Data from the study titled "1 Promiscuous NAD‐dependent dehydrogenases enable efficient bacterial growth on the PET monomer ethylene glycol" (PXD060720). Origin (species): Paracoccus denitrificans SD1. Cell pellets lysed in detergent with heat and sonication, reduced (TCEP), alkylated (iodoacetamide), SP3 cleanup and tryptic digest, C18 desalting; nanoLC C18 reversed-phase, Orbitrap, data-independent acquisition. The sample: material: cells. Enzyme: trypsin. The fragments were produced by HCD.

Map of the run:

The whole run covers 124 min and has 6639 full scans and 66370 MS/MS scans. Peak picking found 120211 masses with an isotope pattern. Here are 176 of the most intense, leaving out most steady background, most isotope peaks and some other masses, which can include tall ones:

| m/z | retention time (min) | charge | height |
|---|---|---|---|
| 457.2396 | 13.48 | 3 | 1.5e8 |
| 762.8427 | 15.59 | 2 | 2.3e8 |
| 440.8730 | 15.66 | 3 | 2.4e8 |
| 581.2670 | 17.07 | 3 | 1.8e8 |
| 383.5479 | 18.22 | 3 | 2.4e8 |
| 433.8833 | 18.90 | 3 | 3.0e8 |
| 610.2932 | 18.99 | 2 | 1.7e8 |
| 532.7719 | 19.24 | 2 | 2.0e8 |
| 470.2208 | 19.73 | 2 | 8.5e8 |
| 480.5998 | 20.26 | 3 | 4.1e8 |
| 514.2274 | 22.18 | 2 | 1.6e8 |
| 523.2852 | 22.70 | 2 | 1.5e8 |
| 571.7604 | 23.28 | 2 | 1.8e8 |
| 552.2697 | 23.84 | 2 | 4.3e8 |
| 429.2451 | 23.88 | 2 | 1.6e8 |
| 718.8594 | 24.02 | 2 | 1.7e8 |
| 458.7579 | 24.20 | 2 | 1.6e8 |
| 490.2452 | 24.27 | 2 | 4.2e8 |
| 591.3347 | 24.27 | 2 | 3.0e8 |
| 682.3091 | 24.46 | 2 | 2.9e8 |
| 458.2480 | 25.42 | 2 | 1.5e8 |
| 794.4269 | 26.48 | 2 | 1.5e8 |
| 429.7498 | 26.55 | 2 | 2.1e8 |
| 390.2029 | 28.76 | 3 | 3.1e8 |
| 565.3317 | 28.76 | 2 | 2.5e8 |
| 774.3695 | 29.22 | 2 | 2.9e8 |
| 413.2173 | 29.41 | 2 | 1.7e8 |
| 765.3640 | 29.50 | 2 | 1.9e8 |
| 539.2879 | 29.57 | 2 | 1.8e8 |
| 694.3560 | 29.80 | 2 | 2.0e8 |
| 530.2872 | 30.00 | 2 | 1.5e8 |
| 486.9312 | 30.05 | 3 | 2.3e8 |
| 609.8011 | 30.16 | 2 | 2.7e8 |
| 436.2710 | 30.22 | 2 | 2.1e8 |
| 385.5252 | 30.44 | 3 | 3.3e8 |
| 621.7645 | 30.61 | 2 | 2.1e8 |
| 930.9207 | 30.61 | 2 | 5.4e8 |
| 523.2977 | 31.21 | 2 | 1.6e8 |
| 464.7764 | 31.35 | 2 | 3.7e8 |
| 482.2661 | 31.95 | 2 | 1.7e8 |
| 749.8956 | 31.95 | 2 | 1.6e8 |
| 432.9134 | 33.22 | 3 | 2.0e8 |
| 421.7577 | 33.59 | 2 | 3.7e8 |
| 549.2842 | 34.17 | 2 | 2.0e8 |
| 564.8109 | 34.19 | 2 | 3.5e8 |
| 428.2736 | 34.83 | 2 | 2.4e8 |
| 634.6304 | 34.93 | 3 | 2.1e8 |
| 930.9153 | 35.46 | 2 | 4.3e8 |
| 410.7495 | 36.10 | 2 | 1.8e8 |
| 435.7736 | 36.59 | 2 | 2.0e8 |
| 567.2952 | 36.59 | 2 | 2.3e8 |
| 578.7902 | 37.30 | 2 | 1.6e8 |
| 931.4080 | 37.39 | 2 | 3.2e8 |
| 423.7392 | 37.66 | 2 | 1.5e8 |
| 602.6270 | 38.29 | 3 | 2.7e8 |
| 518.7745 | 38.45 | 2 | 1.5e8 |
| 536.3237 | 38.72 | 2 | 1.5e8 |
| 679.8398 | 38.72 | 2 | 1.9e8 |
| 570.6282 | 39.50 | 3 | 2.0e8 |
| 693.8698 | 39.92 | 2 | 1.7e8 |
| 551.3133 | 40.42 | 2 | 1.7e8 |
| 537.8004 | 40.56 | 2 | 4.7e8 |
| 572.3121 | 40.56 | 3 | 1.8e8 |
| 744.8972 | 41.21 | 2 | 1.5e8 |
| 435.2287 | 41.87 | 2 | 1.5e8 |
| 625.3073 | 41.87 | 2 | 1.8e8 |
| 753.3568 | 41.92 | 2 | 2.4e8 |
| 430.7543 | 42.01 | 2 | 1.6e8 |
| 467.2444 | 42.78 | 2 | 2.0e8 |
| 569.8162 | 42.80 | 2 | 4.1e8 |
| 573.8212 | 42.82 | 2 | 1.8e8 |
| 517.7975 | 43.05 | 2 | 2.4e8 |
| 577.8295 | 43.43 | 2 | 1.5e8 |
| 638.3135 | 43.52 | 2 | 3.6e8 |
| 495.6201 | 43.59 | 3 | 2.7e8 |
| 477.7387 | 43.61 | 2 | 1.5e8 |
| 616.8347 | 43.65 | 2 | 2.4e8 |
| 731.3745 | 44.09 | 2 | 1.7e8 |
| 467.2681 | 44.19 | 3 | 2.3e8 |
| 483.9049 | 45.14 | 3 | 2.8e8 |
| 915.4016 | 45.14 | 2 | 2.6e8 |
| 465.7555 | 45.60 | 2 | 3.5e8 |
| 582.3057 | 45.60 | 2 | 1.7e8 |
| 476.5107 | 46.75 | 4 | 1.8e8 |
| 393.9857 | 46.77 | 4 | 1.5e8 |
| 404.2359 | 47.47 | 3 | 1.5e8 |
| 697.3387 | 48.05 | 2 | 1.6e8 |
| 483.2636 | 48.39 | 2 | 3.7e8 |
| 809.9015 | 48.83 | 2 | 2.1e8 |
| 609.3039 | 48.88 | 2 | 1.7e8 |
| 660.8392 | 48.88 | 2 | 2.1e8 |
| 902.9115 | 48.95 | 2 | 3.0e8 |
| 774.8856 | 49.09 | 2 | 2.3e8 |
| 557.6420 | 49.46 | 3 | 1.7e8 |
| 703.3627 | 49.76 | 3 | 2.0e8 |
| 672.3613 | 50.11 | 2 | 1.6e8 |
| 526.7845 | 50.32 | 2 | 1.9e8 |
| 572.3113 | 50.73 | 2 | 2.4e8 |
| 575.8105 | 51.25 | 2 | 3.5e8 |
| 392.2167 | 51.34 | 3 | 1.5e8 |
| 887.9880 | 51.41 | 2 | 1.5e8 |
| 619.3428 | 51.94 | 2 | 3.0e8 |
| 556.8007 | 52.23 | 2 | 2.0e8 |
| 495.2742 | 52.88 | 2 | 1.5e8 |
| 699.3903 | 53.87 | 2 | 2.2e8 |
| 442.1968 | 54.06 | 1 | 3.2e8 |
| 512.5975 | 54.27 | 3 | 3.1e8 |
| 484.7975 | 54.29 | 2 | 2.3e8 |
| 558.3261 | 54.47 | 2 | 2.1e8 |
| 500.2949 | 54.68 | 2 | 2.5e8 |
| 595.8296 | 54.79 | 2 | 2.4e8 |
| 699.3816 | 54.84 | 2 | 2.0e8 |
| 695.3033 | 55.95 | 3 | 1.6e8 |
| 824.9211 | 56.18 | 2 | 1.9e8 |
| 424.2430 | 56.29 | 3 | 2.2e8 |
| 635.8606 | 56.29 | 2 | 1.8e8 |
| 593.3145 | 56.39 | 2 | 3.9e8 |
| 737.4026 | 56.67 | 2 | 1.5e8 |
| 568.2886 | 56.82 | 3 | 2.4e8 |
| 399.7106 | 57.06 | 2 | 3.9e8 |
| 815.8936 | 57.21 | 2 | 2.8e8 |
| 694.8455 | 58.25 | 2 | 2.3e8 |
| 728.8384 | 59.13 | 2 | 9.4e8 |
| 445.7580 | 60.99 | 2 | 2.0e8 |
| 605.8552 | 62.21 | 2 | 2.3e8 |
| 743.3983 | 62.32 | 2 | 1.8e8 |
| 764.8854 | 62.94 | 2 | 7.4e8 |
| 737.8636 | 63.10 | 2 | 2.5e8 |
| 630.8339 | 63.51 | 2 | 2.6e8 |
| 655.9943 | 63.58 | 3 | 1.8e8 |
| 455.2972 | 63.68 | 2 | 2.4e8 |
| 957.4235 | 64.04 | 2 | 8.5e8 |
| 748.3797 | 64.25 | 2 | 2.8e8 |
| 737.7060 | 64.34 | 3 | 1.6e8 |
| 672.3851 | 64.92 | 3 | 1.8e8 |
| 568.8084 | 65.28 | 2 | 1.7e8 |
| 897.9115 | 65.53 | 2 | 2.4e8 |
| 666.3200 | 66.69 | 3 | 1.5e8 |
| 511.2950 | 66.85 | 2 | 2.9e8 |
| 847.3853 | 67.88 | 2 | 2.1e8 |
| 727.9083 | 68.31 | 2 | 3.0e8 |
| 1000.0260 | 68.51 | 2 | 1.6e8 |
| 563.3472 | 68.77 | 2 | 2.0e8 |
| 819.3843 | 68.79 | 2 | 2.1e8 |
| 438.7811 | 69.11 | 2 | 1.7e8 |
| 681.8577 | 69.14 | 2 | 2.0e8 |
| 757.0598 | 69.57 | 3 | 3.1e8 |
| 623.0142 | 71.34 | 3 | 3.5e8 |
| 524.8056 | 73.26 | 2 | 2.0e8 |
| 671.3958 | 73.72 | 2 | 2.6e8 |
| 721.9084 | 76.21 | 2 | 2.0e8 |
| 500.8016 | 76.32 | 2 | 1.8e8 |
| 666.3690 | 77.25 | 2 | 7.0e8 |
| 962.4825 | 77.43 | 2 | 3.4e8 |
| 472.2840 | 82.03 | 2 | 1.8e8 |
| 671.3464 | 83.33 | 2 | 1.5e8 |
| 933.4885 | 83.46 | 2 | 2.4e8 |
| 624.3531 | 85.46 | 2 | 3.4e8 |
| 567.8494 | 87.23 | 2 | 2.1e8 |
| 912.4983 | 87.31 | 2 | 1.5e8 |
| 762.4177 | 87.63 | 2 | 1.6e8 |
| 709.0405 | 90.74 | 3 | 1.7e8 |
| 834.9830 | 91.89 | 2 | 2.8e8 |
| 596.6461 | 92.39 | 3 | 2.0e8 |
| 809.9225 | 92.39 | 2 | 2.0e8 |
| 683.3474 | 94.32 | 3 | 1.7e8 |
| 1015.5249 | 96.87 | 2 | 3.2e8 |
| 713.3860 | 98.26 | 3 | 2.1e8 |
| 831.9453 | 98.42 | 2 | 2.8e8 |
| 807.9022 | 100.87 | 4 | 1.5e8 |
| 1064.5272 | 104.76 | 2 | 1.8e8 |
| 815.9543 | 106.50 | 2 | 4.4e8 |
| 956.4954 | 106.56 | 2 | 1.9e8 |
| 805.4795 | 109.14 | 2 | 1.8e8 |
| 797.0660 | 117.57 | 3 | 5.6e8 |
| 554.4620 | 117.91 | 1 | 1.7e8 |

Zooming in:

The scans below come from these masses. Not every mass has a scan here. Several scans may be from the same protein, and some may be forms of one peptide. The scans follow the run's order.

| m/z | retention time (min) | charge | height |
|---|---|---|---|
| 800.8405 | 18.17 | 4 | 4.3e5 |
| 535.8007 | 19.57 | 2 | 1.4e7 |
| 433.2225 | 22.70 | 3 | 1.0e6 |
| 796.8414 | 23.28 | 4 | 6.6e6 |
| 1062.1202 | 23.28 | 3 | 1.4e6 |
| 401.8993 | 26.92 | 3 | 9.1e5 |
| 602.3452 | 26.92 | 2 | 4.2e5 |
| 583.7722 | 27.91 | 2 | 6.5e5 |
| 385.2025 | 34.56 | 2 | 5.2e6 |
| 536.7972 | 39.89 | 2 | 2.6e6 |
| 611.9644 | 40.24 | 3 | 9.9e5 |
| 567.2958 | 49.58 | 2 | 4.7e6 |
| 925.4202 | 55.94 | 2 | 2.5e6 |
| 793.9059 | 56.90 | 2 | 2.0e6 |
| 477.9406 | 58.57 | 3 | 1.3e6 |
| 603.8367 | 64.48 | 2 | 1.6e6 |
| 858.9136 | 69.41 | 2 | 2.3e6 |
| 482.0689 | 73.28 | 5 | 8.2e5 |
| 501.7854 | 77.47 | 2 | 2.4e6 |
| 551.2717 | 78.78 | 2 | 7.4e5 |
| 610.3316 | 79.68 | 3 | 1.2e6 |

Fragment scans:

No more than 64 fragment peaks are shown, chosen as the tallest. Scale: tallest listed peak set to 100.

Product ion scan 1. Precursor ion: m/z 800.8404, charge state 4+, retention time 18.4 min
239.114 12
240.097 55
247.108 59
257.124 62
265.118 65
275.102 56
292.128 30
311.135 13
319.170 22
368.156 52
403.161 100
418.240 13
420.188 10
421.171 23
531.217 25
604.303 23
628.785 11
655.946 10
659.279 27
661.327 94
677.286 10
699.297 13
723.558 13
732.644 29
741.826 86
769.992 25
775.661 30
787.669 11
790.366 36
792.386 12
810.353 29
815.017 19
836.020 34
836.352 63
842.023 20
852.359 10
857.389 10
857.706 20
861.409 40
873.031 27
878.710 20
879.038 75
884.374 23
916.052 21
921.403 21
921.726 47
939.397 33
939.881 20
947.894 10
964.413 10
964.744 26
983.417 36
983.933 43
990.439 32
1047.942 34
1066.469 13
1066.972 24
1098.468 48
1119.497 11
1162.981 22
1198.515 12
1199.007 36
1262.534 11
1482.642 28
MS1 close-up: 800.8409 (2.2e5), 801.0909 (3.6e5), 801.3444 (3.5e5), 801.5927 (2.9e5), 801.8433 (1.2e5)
Candidate peptides:
* EYQQQQAETEAQM(ox)HPEHEEAEGGEVSGR [high, 99%]
Fragment matches: 257.124 -> internal QQ, 265.118 -> a2, 275.102 -> b2-H2O, 292.128 -> internal YQ, 319.170 -> y3, 403.161 -> b3-H2O, 418.240 -> y4, 420.188 -> internal YQQ, 421.171 -> b3, 531.217 -> b4-H2O, 604.303 -> y6, 628.785 -> y12++, 655.946 -> y18+++, 659.279 -> b5-H2O, 661.327 -> y7, 677.286 -> b5, 732.644 -> y20+++, 741.826 -> y14++, 775.661 -> y21+++, 790.366 -> y8, 810.353 -> y15++, 842.023 -> y23+++, 861.409 -> y9, 939.397 -> y17-NH3++, 947.894 -> y17++, 983.417 -> y18++, 990.439 -> y10, 1047.942 -> y19++, 1066.469 -> y20-CH4SO++, 1066.972 -> y20-CH4SO++ M+1, 1098.468 -> y20++, 1119.497 -> y11, 1162.981 -> y21++, 1198.515 -> y22++, 1262.534 -> y23++, 1482.642 -> y14

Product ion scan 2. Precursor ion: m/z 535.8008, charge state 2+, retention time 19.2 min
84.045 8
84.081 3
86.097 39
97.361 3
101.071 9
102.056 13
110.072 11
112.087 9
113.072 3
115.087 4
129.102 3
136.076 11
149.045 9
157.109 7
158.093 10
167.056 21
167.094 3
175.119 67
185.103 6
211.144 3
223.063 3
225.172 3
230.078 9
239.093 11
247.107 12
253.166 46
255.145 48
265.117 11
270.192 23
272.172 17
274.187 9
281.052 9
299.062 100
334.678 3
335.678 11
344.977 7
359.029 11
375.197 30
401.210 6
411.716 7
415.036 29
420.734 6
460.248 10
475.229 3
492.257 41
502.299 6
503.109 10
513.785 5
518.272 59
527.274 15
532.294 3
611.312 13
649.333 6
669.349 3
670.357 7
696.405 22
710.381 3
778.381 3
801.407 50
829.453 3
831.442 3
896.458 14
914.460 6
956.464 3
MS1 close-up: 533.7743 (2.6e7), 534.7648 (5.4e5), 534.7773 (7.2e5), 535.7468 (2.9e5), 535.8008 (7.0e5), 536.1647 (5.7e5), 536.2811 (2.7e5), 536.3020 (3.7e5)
Candidate peptides: none found

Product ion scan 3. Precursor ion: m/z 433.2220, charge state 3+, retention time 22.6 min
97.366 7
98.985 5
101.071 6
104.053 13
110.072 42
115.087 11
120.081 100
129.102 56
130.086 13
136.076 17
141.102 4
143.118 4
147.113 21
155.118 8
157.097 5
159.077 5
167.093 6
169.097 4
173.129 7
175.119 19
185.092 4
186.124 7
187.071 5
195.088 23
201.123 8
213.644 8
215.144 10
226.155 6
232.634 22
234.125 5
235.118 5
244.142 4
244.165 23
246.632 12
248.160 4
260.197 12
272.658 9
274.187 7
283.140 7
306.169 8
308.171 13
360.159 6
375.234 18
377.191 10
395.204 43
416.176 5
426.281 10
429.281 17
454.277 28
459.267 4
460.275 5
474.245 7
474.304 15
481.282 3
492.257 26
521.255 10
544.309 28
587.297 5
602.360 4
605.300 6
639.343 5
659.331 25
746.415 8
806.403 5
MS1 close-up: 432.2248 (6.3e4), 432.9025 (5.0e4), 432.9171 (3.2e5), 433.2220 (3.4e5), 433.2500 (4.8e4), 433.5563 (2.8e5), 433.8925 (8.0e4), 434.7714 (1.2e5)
Candidate peptides:
* GHLSPFDN(deam)GKPK [high, 99%]
Fragment matches: 110.072 -> imm H, 120.081 -> imm F, 129.102 -> y1-H2O, 130.086 -> y1-NH3, 147.113 -> y1, 157.097 -> internal SP-CO, 167.093 -> a2, 173.129 -> internal LS-CO, 185.092 -> internal SP, 186.124 -> internal GK, 195.088 -> b2, 201.123 -> internal LS, 215.144 -> y4++, 226.155 -> y2-H2O, 244.165 -> y2, 246.632 -> b5++, 272.658 -> y5++, 308.171 -> b3, 377.191 -> b4-H2O, 395.204 -> b4, 416.176 -> internal DN(deam)GK, 429.281 -> y4, 474.245 -> b5-H2O, 492.257 -> b5, 544.309 -> y5, 659.331 -> y6, 806.403 -> y7

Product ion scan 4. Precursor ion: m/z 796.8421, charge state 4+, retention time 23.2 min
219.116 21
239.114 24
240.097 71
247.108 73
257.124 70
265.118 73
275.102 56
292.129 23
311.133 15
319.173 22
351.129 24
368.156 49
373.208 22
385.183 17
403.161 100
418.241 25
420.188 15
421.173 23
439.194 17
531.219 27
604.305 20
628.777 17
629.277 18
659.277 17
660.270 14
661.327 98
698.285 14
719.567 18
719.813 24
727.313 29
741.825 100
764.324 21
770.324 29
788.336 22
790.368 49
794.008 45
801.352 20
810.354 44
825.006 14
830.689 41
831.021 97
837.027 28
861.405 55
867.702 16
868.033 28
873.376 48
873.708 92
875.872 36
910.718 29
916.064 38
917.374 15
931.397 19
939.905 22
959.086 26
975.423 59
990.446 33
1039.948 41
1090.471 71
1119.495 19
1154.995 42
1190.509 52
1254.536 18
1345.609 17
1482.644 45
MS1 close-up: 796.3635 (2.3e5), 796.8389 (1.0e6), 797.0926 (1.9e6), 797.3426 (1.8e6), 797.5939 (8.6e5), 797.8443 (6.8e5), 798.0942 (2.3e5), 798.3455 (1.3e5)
Compared with scan 1, the neutral mass is about 15.99 Da lighter. Recurring here: that scan's y8, y9, y10, y11, y12++, y14, y14++ and y15++. Shifted by that mass, divided by the ion's charge: that scan's y17++ to 939.905, y18++ to 975.423, y19++ to 1039.948, y20++ to 1090.471, y20+++ to 727.313.
Candidate peptides:
* EYQQQQAETEAQMHPEHEEAEGGEVSGR [high, 99%]
Fragment matches: 257.124 -> internal QQ, 265.118 -> a2, 275.102 -> b2-H2O, 292.129 -> internal YQ, 319.173 -> y3, 385.183 -> internal QQQ, 403.161 -> b3-H2O, 418.241 -> y4, 420.188 -> internal YQQ, 421.173 -> b3, 531.219 -> b4-H2O, 604.305 -> y6, 628.777 -> y12++, 629.277 -> y12++ M+1, 659.277 -> b5-H2O, 660.270 -> b5-NH3, 661.327 -> y7, 727.313 -> y20+++, 741.825 -> y14++, 770.324 -> y21+++, 790.368 -> y8, 794.008 -> y22+++, 801.352 -> y15-H2O++, 810.354 -> y15++, 861.405 -> y9, 875.872 -> y16++, 931.397 -> y17-NH3++, 939.905 -> y17++, 975.423 -> y18++, 990.446 -> y10, 1039.948 -> y19++, 1090.471 -> y20++, 1119.495 -> y11, 1154.995 -> y21++, 1190.509 -> y22++, 1254.536 -> y23++, 1482.644 -> y14

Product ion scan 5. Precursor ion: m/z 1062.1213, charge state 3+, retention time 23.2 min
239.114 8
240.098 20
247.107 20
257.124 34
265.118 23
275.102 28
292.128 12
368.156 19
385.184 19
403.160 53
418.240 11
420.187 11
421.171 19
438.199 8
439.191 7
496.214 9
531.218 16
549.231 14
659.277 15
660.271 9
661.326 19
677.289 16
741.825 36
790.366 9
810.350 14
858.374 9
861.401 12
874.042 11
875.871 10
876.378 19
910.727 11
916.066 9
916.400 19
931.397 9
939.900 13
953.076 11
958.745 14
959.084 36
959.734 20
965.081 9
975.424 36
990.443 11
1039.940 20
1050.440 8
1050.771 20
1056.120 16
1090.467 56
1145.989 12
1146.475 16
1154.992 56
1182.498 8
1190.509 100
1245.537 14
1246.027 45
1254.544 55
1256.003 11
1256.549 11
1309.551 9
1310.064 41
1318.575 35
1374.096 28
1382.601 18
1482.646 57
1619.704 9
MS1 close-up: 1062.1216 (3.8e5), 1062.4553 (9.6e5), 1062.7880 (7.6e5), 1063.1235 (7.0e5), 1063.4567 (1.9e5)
The same neutral mass as scan 4, in a different charge state and at about the same time. Recurring here: that scan's y16++, y17++, y18++, y19++, y20++, y21++, y22++ and y23++.
Candidate peptides:
* EYQQQQAETEAQMHPEHEEAEGGEVSGR [high, 99%]
Fragment matches: 257.124 -> internal QQ, 265.118 -> a2, 275.102 -> b2-H2O, 292.128 -> internal YQ, 385.184 -> internal QQQ, 403.160 -> b3-H2O, 418.240 -> y4, 420.187 -> internal YQQ, 421.171 -> b3, 531.218 -> b4-H2O, 549.231 -> b4, 659.277 -> b5-H2O, 660.271 -> b5-NH3, 661.326 -> y7, 677.289 -> b5, 741.825 -> y14++, 790.366 -> y8, 810.350 -> y15++, 858.374 -> b7-H2O, 861.401 -> y9, 875.871 -> y16++, 876.378 -> b7, 931.397 -> y17-NH3++, 939.900 -> y17++, 975.424 -> y18++, 990.443 -> y10, 1039.940 -> y19++, 1056.120 -> parent-H2O+++, 1090.467 -> y20++, 1145.989 -> y21-H2O++, 1146.475 -> y21-NH3++, 1154.992 -> y21++, 1190.509 -> y22++, 1245.537 -> y23-H2O++, 1246.027 -> y23-NH3++, 1254.544 -> y23++, 1256.549 -> y12, 1309.551 -> y24-H2O++, 1310.064 -> y24-NH3++, 1318.575 -> y24++, 1374.096 -> y25-NH3++, 1382.601 -> y25++, 1482.646 -> y14, 1619.704 -> y15

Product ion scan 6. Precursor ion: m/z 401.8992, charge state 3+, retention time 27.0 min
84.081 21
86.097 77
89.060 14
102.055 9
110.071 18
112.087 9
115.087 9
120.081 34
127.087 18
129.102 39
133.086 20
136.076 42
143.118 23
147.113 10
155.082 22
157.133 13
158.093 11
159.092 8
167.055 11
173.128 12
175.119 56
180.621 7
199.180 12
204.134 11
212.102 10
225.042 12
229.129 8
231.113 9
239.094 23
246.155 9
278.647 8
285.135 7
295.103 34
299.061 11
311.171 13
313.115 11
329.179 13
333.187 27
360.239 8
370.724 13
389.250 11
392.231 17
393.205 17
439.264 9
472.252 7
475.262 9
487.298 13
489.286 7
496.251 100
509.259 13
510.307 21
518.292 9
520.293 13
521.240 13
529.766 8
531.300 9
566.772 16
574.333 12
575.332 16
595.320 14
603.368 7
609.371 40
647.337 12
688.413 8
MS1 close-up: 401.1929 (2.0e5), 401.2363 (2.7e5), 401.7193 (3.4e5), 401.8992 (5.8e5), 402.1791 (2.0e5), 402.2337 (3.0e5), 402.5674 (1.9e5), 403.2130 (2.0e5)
Candidate peptides:
* GLKPNVVYSAR [high, 99%]
Fragment matches: 84.081 -> imm K-NH3, 86.097 -> imm L/I, 112.087 -> imm R-NH3, 136.076 -> imm Y, 143.118 -> a2, 158.093 -> y1-NH3, 175.119 -> y1, 229.129 -> y2-NH3, 246.155 -> y2, 311.171 -> internal PNV, 333.187 -> y3, 439.264 -> internal KPNV, 496.251 -> y4, 510.307 -> b5, 595.320 -> y5, 609.371 -> b6

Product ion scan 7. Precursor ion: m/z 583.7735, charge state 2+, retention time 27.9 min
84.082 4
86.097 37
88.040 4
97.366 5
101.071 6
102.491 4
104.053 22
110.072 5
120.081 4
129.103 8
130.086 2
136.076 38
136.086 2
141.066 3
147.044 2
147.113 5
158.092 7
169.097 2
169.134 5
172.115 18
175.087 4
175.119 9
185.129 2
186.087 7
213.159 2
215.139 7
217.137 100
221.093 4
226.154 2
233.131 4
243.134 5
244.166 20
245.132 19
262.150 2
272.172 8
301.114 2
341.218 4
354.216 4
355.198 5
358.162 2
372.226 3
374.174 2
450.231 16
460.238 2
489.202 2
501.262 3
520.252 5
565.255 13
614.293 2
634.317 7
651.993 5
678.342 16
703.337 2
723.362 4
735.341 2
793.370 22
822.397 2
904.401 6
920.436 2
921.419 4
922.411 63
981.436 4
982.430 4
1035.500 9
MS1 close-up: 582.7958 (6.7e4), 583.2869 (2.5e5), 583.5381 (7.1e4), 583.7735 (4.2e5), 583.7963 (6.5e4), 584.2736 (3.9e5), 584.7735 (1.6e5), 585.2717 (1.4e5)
Candidate peptides:
* MIEDLDSSTR [high, 99%]
Fragment matches: 86.097 -> imm L/I, 88.040 -> imm D, 104.053 -> imm M, 158.092 -> y1-NH3, 175.119 -> y1, 215.139 -> internal IE-CO, 217.137 -> a2, 243.134 -> internal IE, 245.132 -> b2, 358.162 -> internal IED, 374.174 -> b3, 450.231 -> y4, 489.202 -> b4, 565.255 -> y5, 678.342 -> y6, 793.370 -> y7, 904.401 -> y8-H2O, 922.411 -> y8, 1035.500 -> y9

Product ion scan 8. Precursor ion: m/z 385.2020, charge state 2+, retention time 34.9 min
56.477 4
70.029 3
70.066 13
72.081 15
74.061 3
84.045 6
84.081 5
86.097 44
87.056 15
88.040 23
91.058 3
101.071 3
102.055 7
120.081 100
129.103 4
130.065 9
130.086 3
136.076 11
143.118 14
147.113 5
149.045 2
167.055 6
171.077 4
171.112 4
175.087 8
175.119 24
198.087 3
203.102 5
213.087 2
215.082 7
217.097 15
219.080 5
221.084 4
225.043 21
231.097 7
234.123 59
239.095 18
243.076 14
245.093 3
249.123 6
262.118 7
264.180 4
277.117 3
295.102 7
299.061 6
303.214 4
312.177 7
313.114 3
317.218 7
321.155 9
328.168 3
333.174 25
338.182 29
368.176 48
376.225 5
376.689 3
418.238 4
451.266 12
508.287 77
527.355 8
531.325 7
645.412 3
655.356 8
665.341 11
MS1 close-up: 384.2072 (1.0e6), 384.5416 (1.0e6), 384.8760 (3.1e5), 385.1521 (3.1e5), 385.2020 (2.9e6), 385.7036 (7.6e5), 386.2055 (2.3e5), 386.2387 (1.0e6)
Candidate peptides: unidentified

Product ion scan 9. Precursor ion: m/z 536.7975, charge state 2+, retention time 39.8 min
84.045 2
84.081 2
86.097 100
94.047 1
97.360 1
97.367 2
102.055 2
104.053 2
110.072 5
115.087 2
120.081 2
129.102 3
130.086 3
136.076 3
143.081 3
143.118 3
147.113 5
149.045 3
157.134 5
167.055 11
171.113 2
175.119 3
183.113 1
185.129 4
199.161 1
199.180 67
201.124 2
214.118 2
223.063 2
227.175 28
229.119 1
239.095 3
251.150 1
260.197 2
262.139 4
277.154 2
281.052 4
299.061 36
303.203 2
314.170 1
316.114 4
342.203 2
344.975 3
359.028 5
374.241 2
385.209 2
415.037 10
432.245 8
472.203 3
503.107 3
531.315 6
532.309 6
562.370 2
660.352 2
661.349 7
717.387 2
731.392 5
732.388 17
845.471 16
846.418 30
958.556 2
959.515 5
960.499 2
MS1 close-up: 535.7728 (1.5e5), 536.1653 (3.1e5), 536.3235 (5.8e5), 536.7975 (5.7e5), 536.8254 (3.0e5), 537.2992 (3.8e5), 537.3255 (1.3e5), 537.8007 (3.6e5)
Candidate peptides:
* LIDAEVGIDK [high, 99%]
Fragment matches: 84.045 -> imm E-H2O, 84.081 -> imm K-NH3, 86.097 -> imm L/I, 102.055 -> imm E, 129.102 -> y1-H2O, 130.086 -> y1-NH3, 143.118 -> internal GI-CO, 147.113 -> y1, 171.113 -> internal GI, 199.180 -> a2, 201.124 -> internal ID-CO, 227.175 -> b2, 229.119 -> internal ID, 262.139 -> y2, 316.114 -> internal DAE, 342.203 -> b3, 385.209 -> internal VGID, 432.245 -> y4, 531.315 -> y5, 660.352 -> y6, 731.392 -> y7, 846.418 -> y8
Apparently also in the isolation window: ILIAEGTAGVK/2 at m/z 536.32, with 303.203 -> y3, 374.241 -> y4, 532.309 -> y6, 661.349 -> y7, 732.388 -> y8, 845.471 -> y9, 958.556 -> y10

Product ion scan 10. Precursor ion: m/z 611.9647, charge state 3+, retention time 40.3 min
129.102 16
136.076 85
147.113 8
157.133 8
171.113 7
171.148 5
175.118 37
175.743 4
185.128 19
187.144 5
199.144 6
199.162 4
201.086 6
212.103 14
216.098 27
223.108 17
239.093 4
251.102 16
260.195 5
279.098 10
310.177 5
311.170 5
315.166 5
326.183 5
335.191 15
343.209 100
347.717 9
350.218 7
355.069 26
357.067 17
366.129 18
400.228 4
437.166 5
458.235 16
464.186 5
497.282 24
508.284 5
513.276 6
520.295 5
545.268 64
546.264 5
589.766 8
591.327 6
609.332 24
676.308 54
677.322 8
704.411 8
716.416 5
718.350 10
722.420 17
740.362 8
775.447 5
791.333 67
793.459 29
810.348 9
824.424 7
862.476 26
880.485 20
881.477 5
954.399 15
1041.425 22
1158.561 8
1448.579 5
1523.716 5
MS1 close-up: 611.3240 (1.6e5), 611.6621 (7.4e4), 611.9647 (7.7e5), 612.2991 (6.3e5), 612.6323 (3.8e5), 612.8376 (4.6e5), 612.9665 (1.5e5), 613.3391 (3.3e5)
Candidate peptides:
* LVHTGTIASYDMSDPAR [high, 99%]
Fragment matches: 136.076 -> imm Y, 157.133 -> internal IA-CO, 175.118 -> y1, 185.128 -> internal IA, 223.108 -> internal SY-CO, 251.102 -> internal SY, 279.098 -> internal YD, 326.183 -> y3-NH3, 343.209 -> y3, 350.218 -> b3, 366.129 -> internal SYD, 437.166 -> internal ASYD, 458.235 -> y4, 508.284 -> b5, 513.276 -> b10-H2O++, 545.268 -> y5, 591.327 -> b6-H2O, 609.332 -> b6, 676.308 -> y6, 704.411 -> b7-H2O, 722.420 -> b7, 775.447 -> b8-H2O, 791.333 -> y7, 793.459 -> b8, 862.476 -> b9-H2O, 880.485 -> b9, 954.399 -> y8, 1041.425 -> y9, 1158.561 -> b11

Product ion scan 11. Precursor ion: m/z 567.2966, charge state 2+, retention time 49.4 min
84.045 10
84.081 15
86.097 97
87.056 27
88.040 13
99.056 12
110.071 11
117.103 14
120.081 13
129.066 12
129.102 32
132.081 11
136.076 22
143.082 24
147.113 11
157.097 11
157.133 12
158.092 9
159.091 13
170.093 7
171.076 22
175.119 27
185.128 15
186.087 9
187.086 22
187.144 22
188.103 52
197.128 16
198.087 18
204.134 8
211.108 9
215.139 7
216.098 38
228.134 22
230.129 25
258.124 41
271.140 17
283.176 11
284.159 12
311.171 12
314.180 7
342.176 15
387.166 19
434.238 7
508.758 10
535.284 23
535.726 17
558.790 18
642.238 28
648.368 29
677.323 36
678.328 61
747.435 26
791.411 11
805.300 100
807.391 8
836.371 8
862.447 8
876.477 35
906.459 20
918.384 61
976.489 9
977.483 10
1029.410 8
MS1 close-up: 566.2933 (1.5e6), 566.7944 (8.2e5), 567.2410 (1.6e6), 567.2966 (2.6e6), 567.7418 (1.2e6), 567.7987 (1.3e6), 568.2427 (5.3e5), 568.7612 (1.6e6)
Candidate peptides:
* AWEVLTTTGR [medium, 80%]
Fragment matches: 84.045 -> imm E-H2O, 86.097 -> imm L/I, 158.092 -> y1-NH3, 159.091 -> imm W, 175.119 -> y1, 230.129 -> a2, 258.124 -> b2, 387.166 -> b3, 434.238 -> y4, 535.284 -> y5, 558.790 -> parent-NH3++, 648.368 -> y6, 747.435 -> y7, 876.477 -> y8

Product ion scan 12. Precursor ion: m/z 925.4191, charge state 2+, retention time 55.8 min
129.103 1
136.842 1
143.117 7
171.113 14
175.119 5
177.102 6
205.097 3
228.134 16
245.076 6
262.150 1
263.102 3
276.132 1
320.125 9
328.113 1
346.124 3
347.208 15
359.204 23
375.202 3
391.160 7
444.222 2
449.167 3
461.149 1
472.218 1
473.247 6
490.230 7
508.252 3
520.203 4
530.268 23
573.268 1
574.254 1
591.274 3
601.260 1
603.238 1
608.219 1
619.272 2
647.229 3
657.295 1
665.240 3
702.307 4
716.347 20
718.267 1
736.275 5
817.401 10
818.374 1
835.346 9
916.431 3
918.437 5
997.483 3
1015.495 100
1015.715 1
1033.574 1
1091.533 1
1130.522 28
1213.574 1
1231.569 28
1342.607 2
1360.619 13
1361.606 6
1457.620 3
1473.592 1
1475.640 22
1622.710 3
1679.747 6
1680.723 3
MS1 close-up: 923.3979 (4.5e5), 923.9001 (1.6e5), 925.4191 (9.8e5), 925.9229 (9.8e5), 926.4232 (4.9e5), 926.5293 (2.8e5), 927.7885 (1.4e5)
Candidate peptides:
* VAGFDETDPTTWGNPSR [high, 99%]
Fragment matches: 143.117 -> a2, 171.113 -> b2, 175.119 -> y1, 177.102 -> internal GF-CO, 205.097 -> internal GF, 228.134 -> b3, 245.076 -> internal DE, 262.150 -> y2, 263.102 -> internal FD, 276.132 -> internal AGF, 320.125 -> internal GFD, 328.113 -> internal DET-H2O, 346.124 -> internal DET, 347.208 -> a4, 359.204 -> y3, 375.202 -> b4, 391.160 -> internal AGFD, 449.167 -> internal GFDE, 461.149 -> internal DETD, 472.218 -> b5-H2O, 473.247 -> y4, 490.230 -> b5, 508.252 -> y9++, 530.268 -> y5, 591.274 -> a6, 601.260 -> b6-H2O, 619.272 -> b6, 657.295 -> internal PTTWGN, 702.307 -> b7-H2O, 716.347 -> y6, 817.401 -> y7, 835.346 -> b8, 918.437 -> y8, 997.483 -> y9-H2O, 1015.495 -> y9, 1130.522 -> y10, 1231.569 -> y11, 1342.607 -> y12-H2O, 1360.619 -> y12, 1457.620 -> y13-H2O, 1475.640 -> y13, 1622.710 -> y14

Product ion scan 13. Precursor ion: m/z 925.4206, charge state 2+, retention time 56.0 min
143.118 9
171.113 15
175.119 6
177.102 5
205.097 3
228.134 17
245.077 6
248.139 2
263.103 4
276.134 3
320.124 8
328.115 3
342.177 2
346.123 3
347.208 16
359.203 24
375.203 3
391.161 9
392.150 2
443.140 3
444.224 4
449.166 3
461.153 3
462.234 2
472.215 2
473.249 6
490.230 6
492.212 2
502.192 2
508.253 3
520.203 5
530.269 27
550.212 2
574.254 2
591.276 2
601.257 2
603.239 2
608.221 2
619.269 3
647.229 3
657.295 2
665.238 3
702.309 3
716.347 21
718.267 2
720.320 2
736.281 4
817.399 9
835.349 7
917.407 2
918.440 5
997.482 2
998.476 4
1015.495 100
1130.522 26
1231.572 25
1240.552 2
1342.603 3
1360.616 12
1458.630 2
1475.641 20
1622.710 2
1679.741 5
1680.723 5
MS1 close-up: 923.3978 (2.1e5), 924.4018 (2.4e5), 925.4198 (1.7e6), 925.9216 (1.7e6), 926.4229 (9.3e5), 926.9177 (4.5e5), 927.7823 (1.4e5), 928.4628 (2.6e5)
Same precursor as scan 12 and at about the same time. The peaks in common include scan 12's y8, y9, y9++, y10, y11, y12, y13 and y14.
Candidate peptides:
* VAGFDETDPTTWGNPSR [high, 99%]
Fragment matches: 143.118 -> a2, 171.113 -> b2, 175.119 -> y1, 177.102 -> internal GF-CO, 205.097 -> internal GF, 228.134 -> b3, 245.077 -> internal DE, 263.103 -> internal FD, 276.134 -> internal AGF, 320.124 -> internal GFD, 328.115 -> internal DET-H2O, 342.177 -> y3-NH3, 346.123 -> internal DET, 347.208 -> a4, 359.203 -> y3, 375.203 -> b4, 391.161 -> internal AGFD, 449.166 -> internal GFDE, 461.153 -> internal DETD, 462.234 -> a5, 472.215 -> b5-H2O, 473.249 -> y4, 490.230 -> b5, 508.253 -> y9++, 530.269 -> y5, 591.276 -> a6, 601.257 -> b6-H2O, 619.269 -> b6, 657.295 -> internal PTTWGN, 702.309 -> b7-H2O, 716.347 -> y6, 720.320 -> b7, 817.399 -> y7, 835.349 -> b8, 918.440 -> y8, 997.482 -> y9-H2O, 998.476 -> y9-NH3, 1015.495 -> y9, 1130.522 -> y10, 1231.572 -> y11, 1342.603 -> y12-H2O, 1360.616 -> y12, 1475.641 -> y13, 1622.710 -> y14, 1679.741 -> y15

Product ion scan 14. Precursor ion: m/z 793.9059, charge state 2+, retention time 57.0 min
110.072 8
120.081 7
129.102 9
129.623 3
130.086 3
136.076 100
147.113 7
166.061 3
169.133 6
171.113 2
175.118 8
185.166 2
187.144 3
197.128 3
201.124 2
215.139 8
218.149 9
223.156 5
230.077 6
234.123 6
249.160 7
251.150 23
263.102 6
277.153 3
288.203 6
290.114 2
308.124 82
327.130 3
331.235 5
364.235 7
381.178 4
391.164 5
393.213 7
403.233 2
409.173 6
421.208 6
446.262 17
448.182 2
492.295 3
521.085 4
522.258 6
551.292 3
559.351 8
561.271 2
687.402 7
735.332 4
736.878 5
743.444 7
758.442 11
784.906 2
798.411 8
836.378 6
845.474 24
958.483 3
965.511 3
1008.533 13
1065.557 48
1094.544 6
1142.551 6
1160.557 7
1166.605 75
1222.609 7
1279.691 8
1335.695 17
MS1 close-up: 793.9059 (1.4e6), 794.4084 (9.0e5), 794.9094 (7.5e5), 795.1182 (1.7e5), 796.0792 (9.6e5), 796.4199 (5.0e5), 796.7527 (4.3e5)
Candidate peptides:
* SGYITGYSAQIDIAK [high, 99%]
Fragment matches: 129.102 -> y1-H2O, 130.086 -> y1-NH3, 136.076 -> imm Y, 147.113 -> y1, 187.144 -> internal IT-CO, 197.128 -> internal IT-H2O, 201.124 -> y2-NH3, 215.139 -> internal IT, 218.149 -> y2, 249.160 -> internal YI-CO, 277.153 -> internal YI, 290.114 -> b3-H2O, 308.124 -> b3, 331.235 -> y3, 393.213 -> a4, 409.173 -> internal TGYS, 421.208 -> b4, 446.262 -> y4, 522.258 -> b5, 559.351 -> y5, 561.271 -> b6-H2O, 687.402 -> y6, 758.442 -> y7, 784.906 -> parent-H2O++, 845.474 -> y8, 1008.533 -> y9, 1065.557 -> y10, 1166.605 -> y11, 1279.691 -> y12

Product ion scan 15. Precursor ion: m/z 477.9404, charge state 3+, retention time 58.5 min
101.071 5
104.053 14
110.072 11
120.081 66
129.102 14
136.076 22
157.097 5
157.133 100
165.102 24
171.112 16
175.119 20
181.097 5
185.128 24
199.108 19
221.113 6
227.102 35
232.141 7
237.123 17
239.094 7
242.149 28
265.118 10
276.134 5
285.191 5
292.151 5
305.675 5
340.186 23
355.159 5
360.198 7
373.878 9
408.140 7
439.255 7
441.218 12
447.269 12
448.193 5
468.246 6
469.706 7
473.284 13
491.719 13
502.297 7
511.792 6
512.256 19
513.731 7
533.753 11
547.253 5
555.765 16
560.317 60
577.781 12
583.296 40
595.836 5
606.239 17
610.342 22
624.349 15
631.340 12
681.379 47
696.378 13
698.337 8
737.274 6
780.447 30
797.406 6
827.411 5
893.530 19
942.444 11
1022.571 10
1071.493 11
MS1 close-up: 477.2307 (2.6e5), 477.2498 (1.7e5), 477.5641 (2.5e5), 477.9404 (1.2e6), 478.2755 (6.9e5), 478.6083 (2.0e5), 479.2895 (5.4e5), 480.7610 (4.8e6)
Candidate peptides:
* AIGAPELVAHLQGR [high, 99%]
Fragment matches: 101.071 -> imm Q, 110.072 -> imm H, 157.133 -> a2, 171.112 -> internal IG, 175.119 -> y1, 185.128 -> b2, 199.108 -> internal PE-CO, 227.102 -> internal PE, 232.141 -> y2, 242.149 -> b3, 305.675 -> y5++, 340.186 -> internal PEL, 355.159 -> internal GAPE, 360.198 -> y3, 439.255 -> internal PELV, 447.269 -> y8++, 473.284 -> y4, 511.792 -> y9++, 560.317 -> y10++, 595.836 -> y11++, 610.342 -> y5, 624.349 -> y12++, 681.379 -> y6, 780.447 -> y7, 893.530 -> y8, 1022.571 -> y9

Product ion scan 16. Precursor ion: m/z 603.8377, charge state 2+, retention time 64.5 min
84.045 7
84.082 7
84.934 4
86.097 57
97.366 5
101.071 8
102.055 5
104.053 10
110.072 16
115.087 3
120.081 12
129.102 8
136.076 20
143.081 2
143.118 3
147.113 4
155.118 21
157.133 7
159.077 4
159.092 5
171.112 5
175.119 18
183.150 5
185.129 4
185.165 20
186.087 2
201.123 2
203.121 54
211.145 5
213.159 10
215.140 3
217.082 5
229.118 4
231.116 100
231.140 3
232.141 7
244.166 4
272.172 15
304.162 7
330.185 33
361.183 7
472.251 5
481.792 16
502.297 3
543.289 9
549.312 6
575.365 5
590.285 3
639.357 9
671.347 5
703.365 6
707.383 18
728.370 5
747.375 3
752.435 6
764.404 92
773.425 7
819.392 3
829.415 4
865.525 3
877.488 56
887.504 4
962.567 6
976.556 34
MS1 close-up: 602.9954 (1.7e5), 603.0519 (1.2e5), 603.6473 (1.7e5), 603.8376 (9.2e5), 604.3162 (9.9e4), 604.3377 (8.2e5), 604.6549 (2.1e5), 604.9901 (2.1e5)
Candidate peptides:
* VMVIGGTGFIGR [high, 99%]
Fragment matches: 86.097 -> imm L/I, 104.053 -> imm M, 120.081 -> imm F, 143.118 -> internal IG-CO, 159.077 -> internal GT, 171.112 -> internal IG, 175.119 -> y1, 185.165 -> internal VI-CO, 203.121 -> a2, 213.159 -> internal VI, 231.116 -> b2, 232.141 -> y2, 330.185 -> b3, 549.312 -> y5, 707.383 -> y7, 747.375 -> y8-NH3, 764.404 -> y8, 877.488 -> y9, 976.556 -> y10

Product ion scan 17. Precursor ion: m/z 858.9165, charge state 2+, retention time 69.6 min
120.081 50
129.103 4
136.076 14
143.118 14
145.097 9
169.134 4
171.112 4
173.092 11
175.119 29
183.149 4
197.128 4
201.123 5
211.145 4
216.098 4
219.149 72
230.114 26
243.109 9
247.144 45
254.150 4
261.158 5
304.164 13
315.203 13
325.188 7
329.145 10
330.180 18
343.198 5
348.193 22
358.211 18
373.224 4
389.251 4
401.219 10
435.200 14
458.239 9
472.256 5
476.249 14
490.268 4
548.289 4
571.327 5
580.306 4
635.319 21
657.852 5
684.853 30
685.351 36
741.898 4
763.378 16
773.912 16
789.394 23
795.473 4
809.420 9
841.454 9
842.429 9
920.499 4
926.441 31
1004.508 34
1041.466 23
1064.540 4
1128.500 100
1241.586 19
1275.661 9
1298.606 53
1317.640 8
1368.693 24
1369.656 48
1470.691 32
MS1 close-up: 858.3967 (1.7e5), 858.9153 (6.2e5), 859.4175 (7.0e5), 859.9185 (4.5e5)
Candidate peptides:
* FVTAGISDYQSIMER [high, 99%]
Fragment matches: 120.081 -> imm F, 136.076 -> imm Y, 143.118 -> internal GI-CO, 145.097 -> internal TA-CO, 171.112 -> internal GI, 173.092 -> internal TA, 175.119 -> y1, 201.123 -> internal VT, 216.098 -> internal QS, 219.149 -> a2, 230.114 -> internal TAG, 247.144 -> b2, 304.164 -> y2, 330.180 -> b3-H2O, 343.198 -> internal TAGI, 348.193 -> b3, 401.219 -> b4-H2O, 435.200 -> y3, 458.239 -> b5-H2O, 476.249 -> b5, 548.289 -> y4, 571.327 -> b6-H2O, 635.319 -> y5, 763.378 -> y6, 926.441 -> y7, 1041.466 -> y8, 1128.500 -> y9, 1241.586 -> y10, 1298.606 -> y11, 1369.656 -> y12, 1470.691 -> y13

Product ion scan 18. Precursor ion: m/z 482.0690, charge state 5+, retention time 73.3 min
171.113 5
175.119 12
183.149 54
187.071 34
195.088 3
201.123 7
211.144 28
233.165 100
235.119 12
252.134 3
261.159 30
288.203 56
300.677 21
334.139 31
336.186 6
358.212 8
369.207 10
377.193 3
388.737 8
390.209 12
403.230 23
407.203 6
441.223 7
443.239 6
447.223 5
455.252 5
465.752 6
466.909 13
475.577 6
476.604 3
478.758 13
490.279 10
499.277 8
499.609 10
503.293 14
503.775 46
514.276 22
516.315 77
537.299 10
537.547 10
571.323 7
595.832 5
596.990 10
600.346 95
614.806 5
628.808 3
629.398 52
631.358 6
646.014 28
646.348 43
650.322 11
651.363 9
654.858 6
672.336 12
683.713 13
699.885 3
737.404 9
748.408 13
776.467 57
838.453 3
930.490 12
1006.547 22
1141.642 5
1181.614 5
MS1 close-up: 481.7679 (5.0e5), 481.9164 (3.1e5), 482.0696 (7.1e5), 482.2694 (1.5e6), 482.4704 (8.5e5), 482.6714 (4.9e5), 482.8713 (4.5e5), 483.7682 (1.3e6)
Candidate peptides:
* FLPLFVGHPHAALPATHPLASGR [high, 99%]
Fragment matches: 175.119 -> y1, 183.149 -> internal LP-CO, 195.088 -> internal GH, 211.144 -> internal LP, 233.165 -> a2, 235.119 -> internal HP, 261.159 -> b2, 300.677 -> y6++, 336.186 -> y10+++, 358.212 -> b3, 369.207 -> y7++, 377.193 -> internal PHAA, 390.209 -> y4, 407.203 -> internal PATH, 441.223 -> internal FVGH, 455.252 -> y9++, 490.279 -> internal PHAAL, 499.277 -> y15+++, 499.609 -> y15+++ M+1, 503.293 -> y5, 503.775 -> y10++, 595.832 -> y12++, 596.990 -> y18+++, 600.346 -> y6, 631.358 -> y13++, 646.014 -> y19+++, 646.348 -> y19+++ M+1, 651.363 -> internal PLFVGH, 683.713 -> y20+++, 699.885 -> y14++, 737.404 -> y7, 748.408 -> y15++, 838.453 -> y8, 1006.547 -> y10
Apparently also in the isolation window: GEFLLDLR/2 at m/z 481.77, with 187.071 -> b2, 288.203 -> y2, 334.139 -> b3, 403.230 -> y3, 447.223 -> b4, 516.315 -> y4, 629.398 -> y5, 776.467 -> y6

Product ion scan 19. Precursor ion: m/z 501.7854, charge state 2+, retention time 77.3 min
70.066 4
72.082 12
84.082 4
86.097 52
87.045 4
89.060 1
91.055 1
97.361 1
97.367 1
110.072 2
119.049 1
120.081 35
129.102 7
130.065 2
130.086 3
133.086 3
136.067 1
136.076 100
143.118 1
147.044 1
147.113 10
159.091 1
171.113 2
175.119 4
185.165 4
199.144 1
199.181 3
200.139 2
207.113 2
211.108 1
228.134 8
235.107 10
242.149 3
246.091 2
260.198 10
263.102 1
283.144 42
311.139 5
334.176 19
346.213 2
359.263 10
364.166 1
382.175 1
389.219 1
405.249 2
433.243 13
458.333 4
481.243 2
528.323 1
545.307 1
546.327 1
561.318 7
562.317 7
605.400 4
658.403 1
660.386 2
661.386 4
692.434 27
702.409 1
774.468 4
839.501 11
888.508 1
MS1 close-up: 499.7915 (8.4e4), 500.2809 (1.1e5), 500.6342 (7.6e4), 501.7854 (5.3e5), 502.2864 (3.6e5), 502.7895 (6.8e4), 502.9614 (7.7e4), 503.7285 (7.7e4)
Candidate peptides:
* YFSFVVIK [high, 99%]
Fragment matches: 72.082 -> imm V, 84.082 -> imm K-NH3, 86.097 -> imm L/I, 120.081 -> imm F, 129.102 -> y1-H2O, 130.086 -> y1-NH3, 136.076 -> imm Y, 147.113 -> y1, 199.144 -> internal VV, 207.113 -> internal FS-CO, 235.107 -> internal FS, 260.198 -> y2, 283.144 -> a2, 311.139 -> b2, 334.176 -> internal SFV, 346.213 -> internal FVV, 359.263 -> y3, 364.166 -> internal FSF-H2O, 382.175 -> internal FSF, 433.243 -> internal SFVV, 458.333 -> y4, 481.243 -> internal FSFV, 605.400 -> y5, 692.434 -> y6, 839.501 -> y7

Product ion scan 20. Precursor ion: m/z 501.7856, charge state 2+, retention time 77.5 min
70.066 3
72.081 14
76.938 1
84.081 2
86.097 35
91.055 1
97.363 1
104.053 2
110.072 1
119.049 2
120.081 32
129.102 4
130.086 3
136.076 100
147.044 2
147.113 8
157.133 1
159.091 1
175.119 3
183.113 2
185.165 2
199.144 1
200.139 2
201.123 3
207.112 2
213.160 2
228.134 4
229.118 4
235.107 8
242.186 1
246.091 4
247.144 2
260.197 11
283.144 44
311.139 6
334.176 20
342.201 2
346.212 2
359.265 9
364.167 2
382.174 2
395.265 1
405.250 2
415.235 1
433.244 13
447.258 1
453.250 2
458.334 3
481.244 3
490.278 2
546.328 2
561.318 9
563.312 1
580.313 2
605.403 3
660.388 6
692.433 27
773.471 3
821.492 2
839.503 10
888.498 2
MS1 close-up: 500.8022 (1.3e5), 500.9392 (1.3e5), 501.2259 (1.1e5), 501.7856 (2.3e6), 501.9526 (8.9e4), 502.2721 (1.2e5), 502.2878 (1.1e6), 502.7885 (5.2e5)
The same precursor as scan 19 and at about the same time. The peaks in common include scan 19's b2, y1, y2, y3, y4, y5, y6 and y7.
Candidate peptides:
* YFSFVVIK [high, 99%]
Fragment matches: 72.081 -> imm V, 84.081 -> imm K-NH3, 86.097 -> imm L/I, 120.081 -> imm F, 129.102 -> y1-H2O, 130.086 -> y1-NH3, 136.076 -> imm Y, 147.113 -> y1, 185.165 -> internal VI-CO, 199.144 -> internal VV, 207.112 -> internal FS-CO, 213.160 -> internal VI, 235.107 -> internal FS, 242.186 -> y2-H2O, 247.144 -> internal FV, 260.197 -> y2, 283.144 -> a2, 311.139 -> b2, 334.176 -> internal SFV, 346.212 -> internal FVV, 359.265 -> y3, 364.167 -> internal FSF-H2O, 382.174 -> internal FSF, 433.244 -> internal SFVV, 458.334 -> y4, 481.244 -> internal FSFV, 605.403 -> y5, 692.433 -> y6, 821.492 -> y7-H2O, 839.503 -> y7

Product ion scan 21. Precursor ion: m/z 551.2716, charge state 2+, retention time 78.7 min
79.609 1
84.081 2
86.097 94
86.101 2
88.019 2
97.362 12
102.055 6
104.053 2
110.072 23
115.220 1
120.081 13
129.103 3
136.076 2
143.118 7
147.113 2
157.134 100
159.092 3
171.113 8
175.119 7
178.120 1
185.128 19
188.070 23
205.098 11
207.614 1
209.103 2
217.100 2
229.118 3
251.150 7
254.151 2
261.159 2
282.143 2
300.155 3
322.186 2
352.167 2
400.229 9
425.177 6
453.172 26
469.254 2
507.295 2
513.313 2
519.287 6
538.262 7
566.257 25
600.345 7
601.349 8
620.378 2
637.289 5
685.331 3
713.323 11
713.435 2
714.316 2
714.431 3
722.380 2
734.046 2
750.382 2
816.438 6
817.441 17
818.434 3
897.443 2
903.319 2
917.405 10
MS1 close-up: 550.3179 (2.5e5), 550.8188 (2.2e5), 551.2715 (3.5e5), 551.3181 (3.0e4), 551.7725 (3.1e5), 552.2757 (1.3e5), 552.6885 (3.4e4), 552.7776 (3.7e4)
Candidate peptides:
* AIDEAHLFW [high, 98%]
Fragment matches: 86.097 -> imm L/I, 102.055 -> imm E, 110.072 -> imm H, 120.081 -> imm F, 157.134 -> a2, 159.092 -> imm W, 185.128 -> b2, 205.098 -> y1, 209.103 -> internal AH, 229.118 -> internal ID, 251.150 -> internal HL, 261.159 -> internal LF, 282.143 -> b3-H2O, 300.155 -> b3, 322.186 -> internal AHL, 352.167 -> y2, 453.172 -> internal DEAH, 469.254 -> internal AHLF, 637.289 -> b6, 722.380 -> a7, 750.382 -> b7, 897.443 -> b8, 917.405 -> y7

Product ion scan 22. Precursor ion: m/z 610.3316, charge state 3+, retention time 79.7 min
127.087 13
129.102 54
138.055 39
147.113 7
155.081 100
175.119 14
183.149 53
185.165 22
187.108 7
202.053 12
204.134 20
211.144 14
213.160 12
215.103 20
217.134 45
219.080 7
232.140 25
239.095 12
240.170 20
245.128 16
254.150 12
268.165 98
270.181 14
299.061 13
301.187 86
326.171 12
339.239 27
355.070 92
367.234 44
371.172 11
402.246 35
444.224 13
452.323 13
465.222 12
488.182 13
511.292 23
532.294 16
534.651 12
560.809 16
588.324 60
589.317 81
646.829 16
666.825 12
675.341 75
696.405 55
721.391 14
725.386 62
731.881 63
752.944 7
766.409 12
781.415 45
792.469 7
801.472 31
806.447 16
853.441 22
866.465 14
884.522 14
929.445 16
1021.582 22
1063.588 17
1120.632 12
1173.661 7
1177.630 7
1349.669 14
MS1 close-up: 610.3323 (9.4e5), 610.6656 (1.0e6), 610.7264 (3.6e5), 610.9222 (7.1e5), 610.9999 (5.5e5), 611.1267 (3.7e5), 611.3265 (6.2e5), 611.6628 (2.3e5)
Candidate peptides:
* PGIVLGDGGPLQHWGIGR [high, 99%]
Fragment matches: 127.087 -> a2, 155.081 -> b2, 175.119 -> y1, 183.149 -> internal PL-CO, 185.165 -> internal IV-CO, 211.144 -> internal PL, 213.160 -> internal IV, 232.140 -> y2, 240.170 -> a3, 268.165 -> b3, 270.181 -> internal GIV, 339.239 -> a4, 367.234 -> b4, 402.246 -> y4, 532.294 -> y9++, 560.809 -> y10++, 588.324 -> y5, 589.317 -> y11++, 646.829 -> y12++, 666.825 -> y13-NH3++, 675.341 -> y13++, 725.386 -> y6, 731.881 -> y14++, 766.409 -> b9, 781.415 -> y15++, 853.441 -> y7, 866.465 -> y17++, 1063.588 -> y9, 1177.630 -> y11, 1349.669 -> y13

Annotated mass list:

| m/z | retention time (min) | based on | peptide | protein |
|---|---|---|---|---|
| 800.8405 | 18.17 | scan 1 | EYQQQQAETEAQM(ox)HPEHEEAEGGEVSGR | secA |
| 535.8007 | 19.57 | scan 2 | unlabelled | - |
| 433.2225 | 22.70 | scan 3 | GHLSPFDN(deam)GKPK | Oxidoreductase domain protein (A1AYT5) |
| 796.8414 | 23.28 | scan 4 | EYQQQQAETEAQMHPEHEEAEGGEVSGR | secA |
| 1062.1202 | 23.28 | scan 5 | EYQQQQAETEAQMHPEHEEAEGGEVSGR | secA |
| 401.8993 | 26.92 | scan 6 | GLKPNVVYSAR | Transcriptional regulator, LysR family (A1BA06) |
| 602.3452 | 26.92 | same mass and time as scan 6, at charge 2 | GLKPNVVYSAR | Transcriptional regulator, LysR family (A1BA06) |
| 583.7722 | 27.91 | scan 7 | MIEDLDSSTR | miaA |
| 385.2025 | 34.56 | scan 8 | unlabelled | - |
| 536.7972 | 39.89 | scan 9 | LIDAEVGIDK | Transcriptional regulator, AsnC family (A1BBX3) |
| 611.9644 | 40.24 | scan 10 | LVHTGTIASYDMSDPAR | Oxidoreductase domain protein (A1AYT5) |
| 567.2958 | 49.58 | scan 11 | AWEVLTTTGR (uncertain) | miaA, if the peptide is right |
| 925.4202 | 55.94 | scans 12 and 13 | VAGFDETDPTTWGNPSR | secA |
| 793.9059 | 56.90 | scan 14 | SGYITGYSAQIDIAK | Transcriptional regulator, AsnC family (A1BBX3) |
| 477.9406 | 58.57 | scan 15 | AIGAPELVAHLQGR | miaA |
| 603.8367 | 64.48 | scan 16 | VMVIGGTGFIGR | Oxidoreductase domain protein (A1AYT5) |
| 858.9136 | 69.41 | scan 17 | FVTAGISDYQSIMER | Transcriptional regulator, AsnC family (A1BBX3) |
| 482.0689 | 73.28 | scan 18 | FLPLFVGHPHAALPATHPLASGR | Transcriptional regulator, LysR family (A1BA06) |
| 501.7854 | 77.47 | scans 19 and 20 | YFSFVVIK | Transcriptional regulator, AsnC family (A1BBX3) |
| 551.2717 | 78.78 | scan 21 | AIDEAHLFW | Oxidoreductase domain protein (A1AYT5) |
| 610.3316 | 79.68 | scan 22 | PGIVLGDGGPLQHWGIGR | Oxidoreductase domain protein (A1AYT5) |

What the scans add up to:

- Scans 1, 4, 5, 12 and 13: 2 peptides of Protein translocase subunit SecA (secA, A1B592). These scans cover residues 837-881 of its 901 residues.
- Scans 3, 10, 16, 21 and 22: 5 peptides of Oxidoreductase domain protein (Pden_0315, A1AYT5). These scans cover residues 369-380, 471-487, 530-547, 657-668 and 686-694 of its 694 residues.
- Scans 6 and 18: 2 peptides of Transcriptional regulator, LysR family (Pden_4286, A1BA06). These scans cover residues 160-182 and 214-224 of its 314 residues.
- Scans 7 and 15: 2 peptides of tRNA dimethylallyltransferase (miaA, A1B964). These scans cover residues 151-160 and 250-263 of its 302 residues. Scan 11 may belong here too.
- Scans 9, 14, 17, 19 and 20: 4 peptides of Transcriptional regulator, AsnC family (Pden_4957, A1BBX3). These scans cover residues 46-60 and 110-142 of its 158 residues.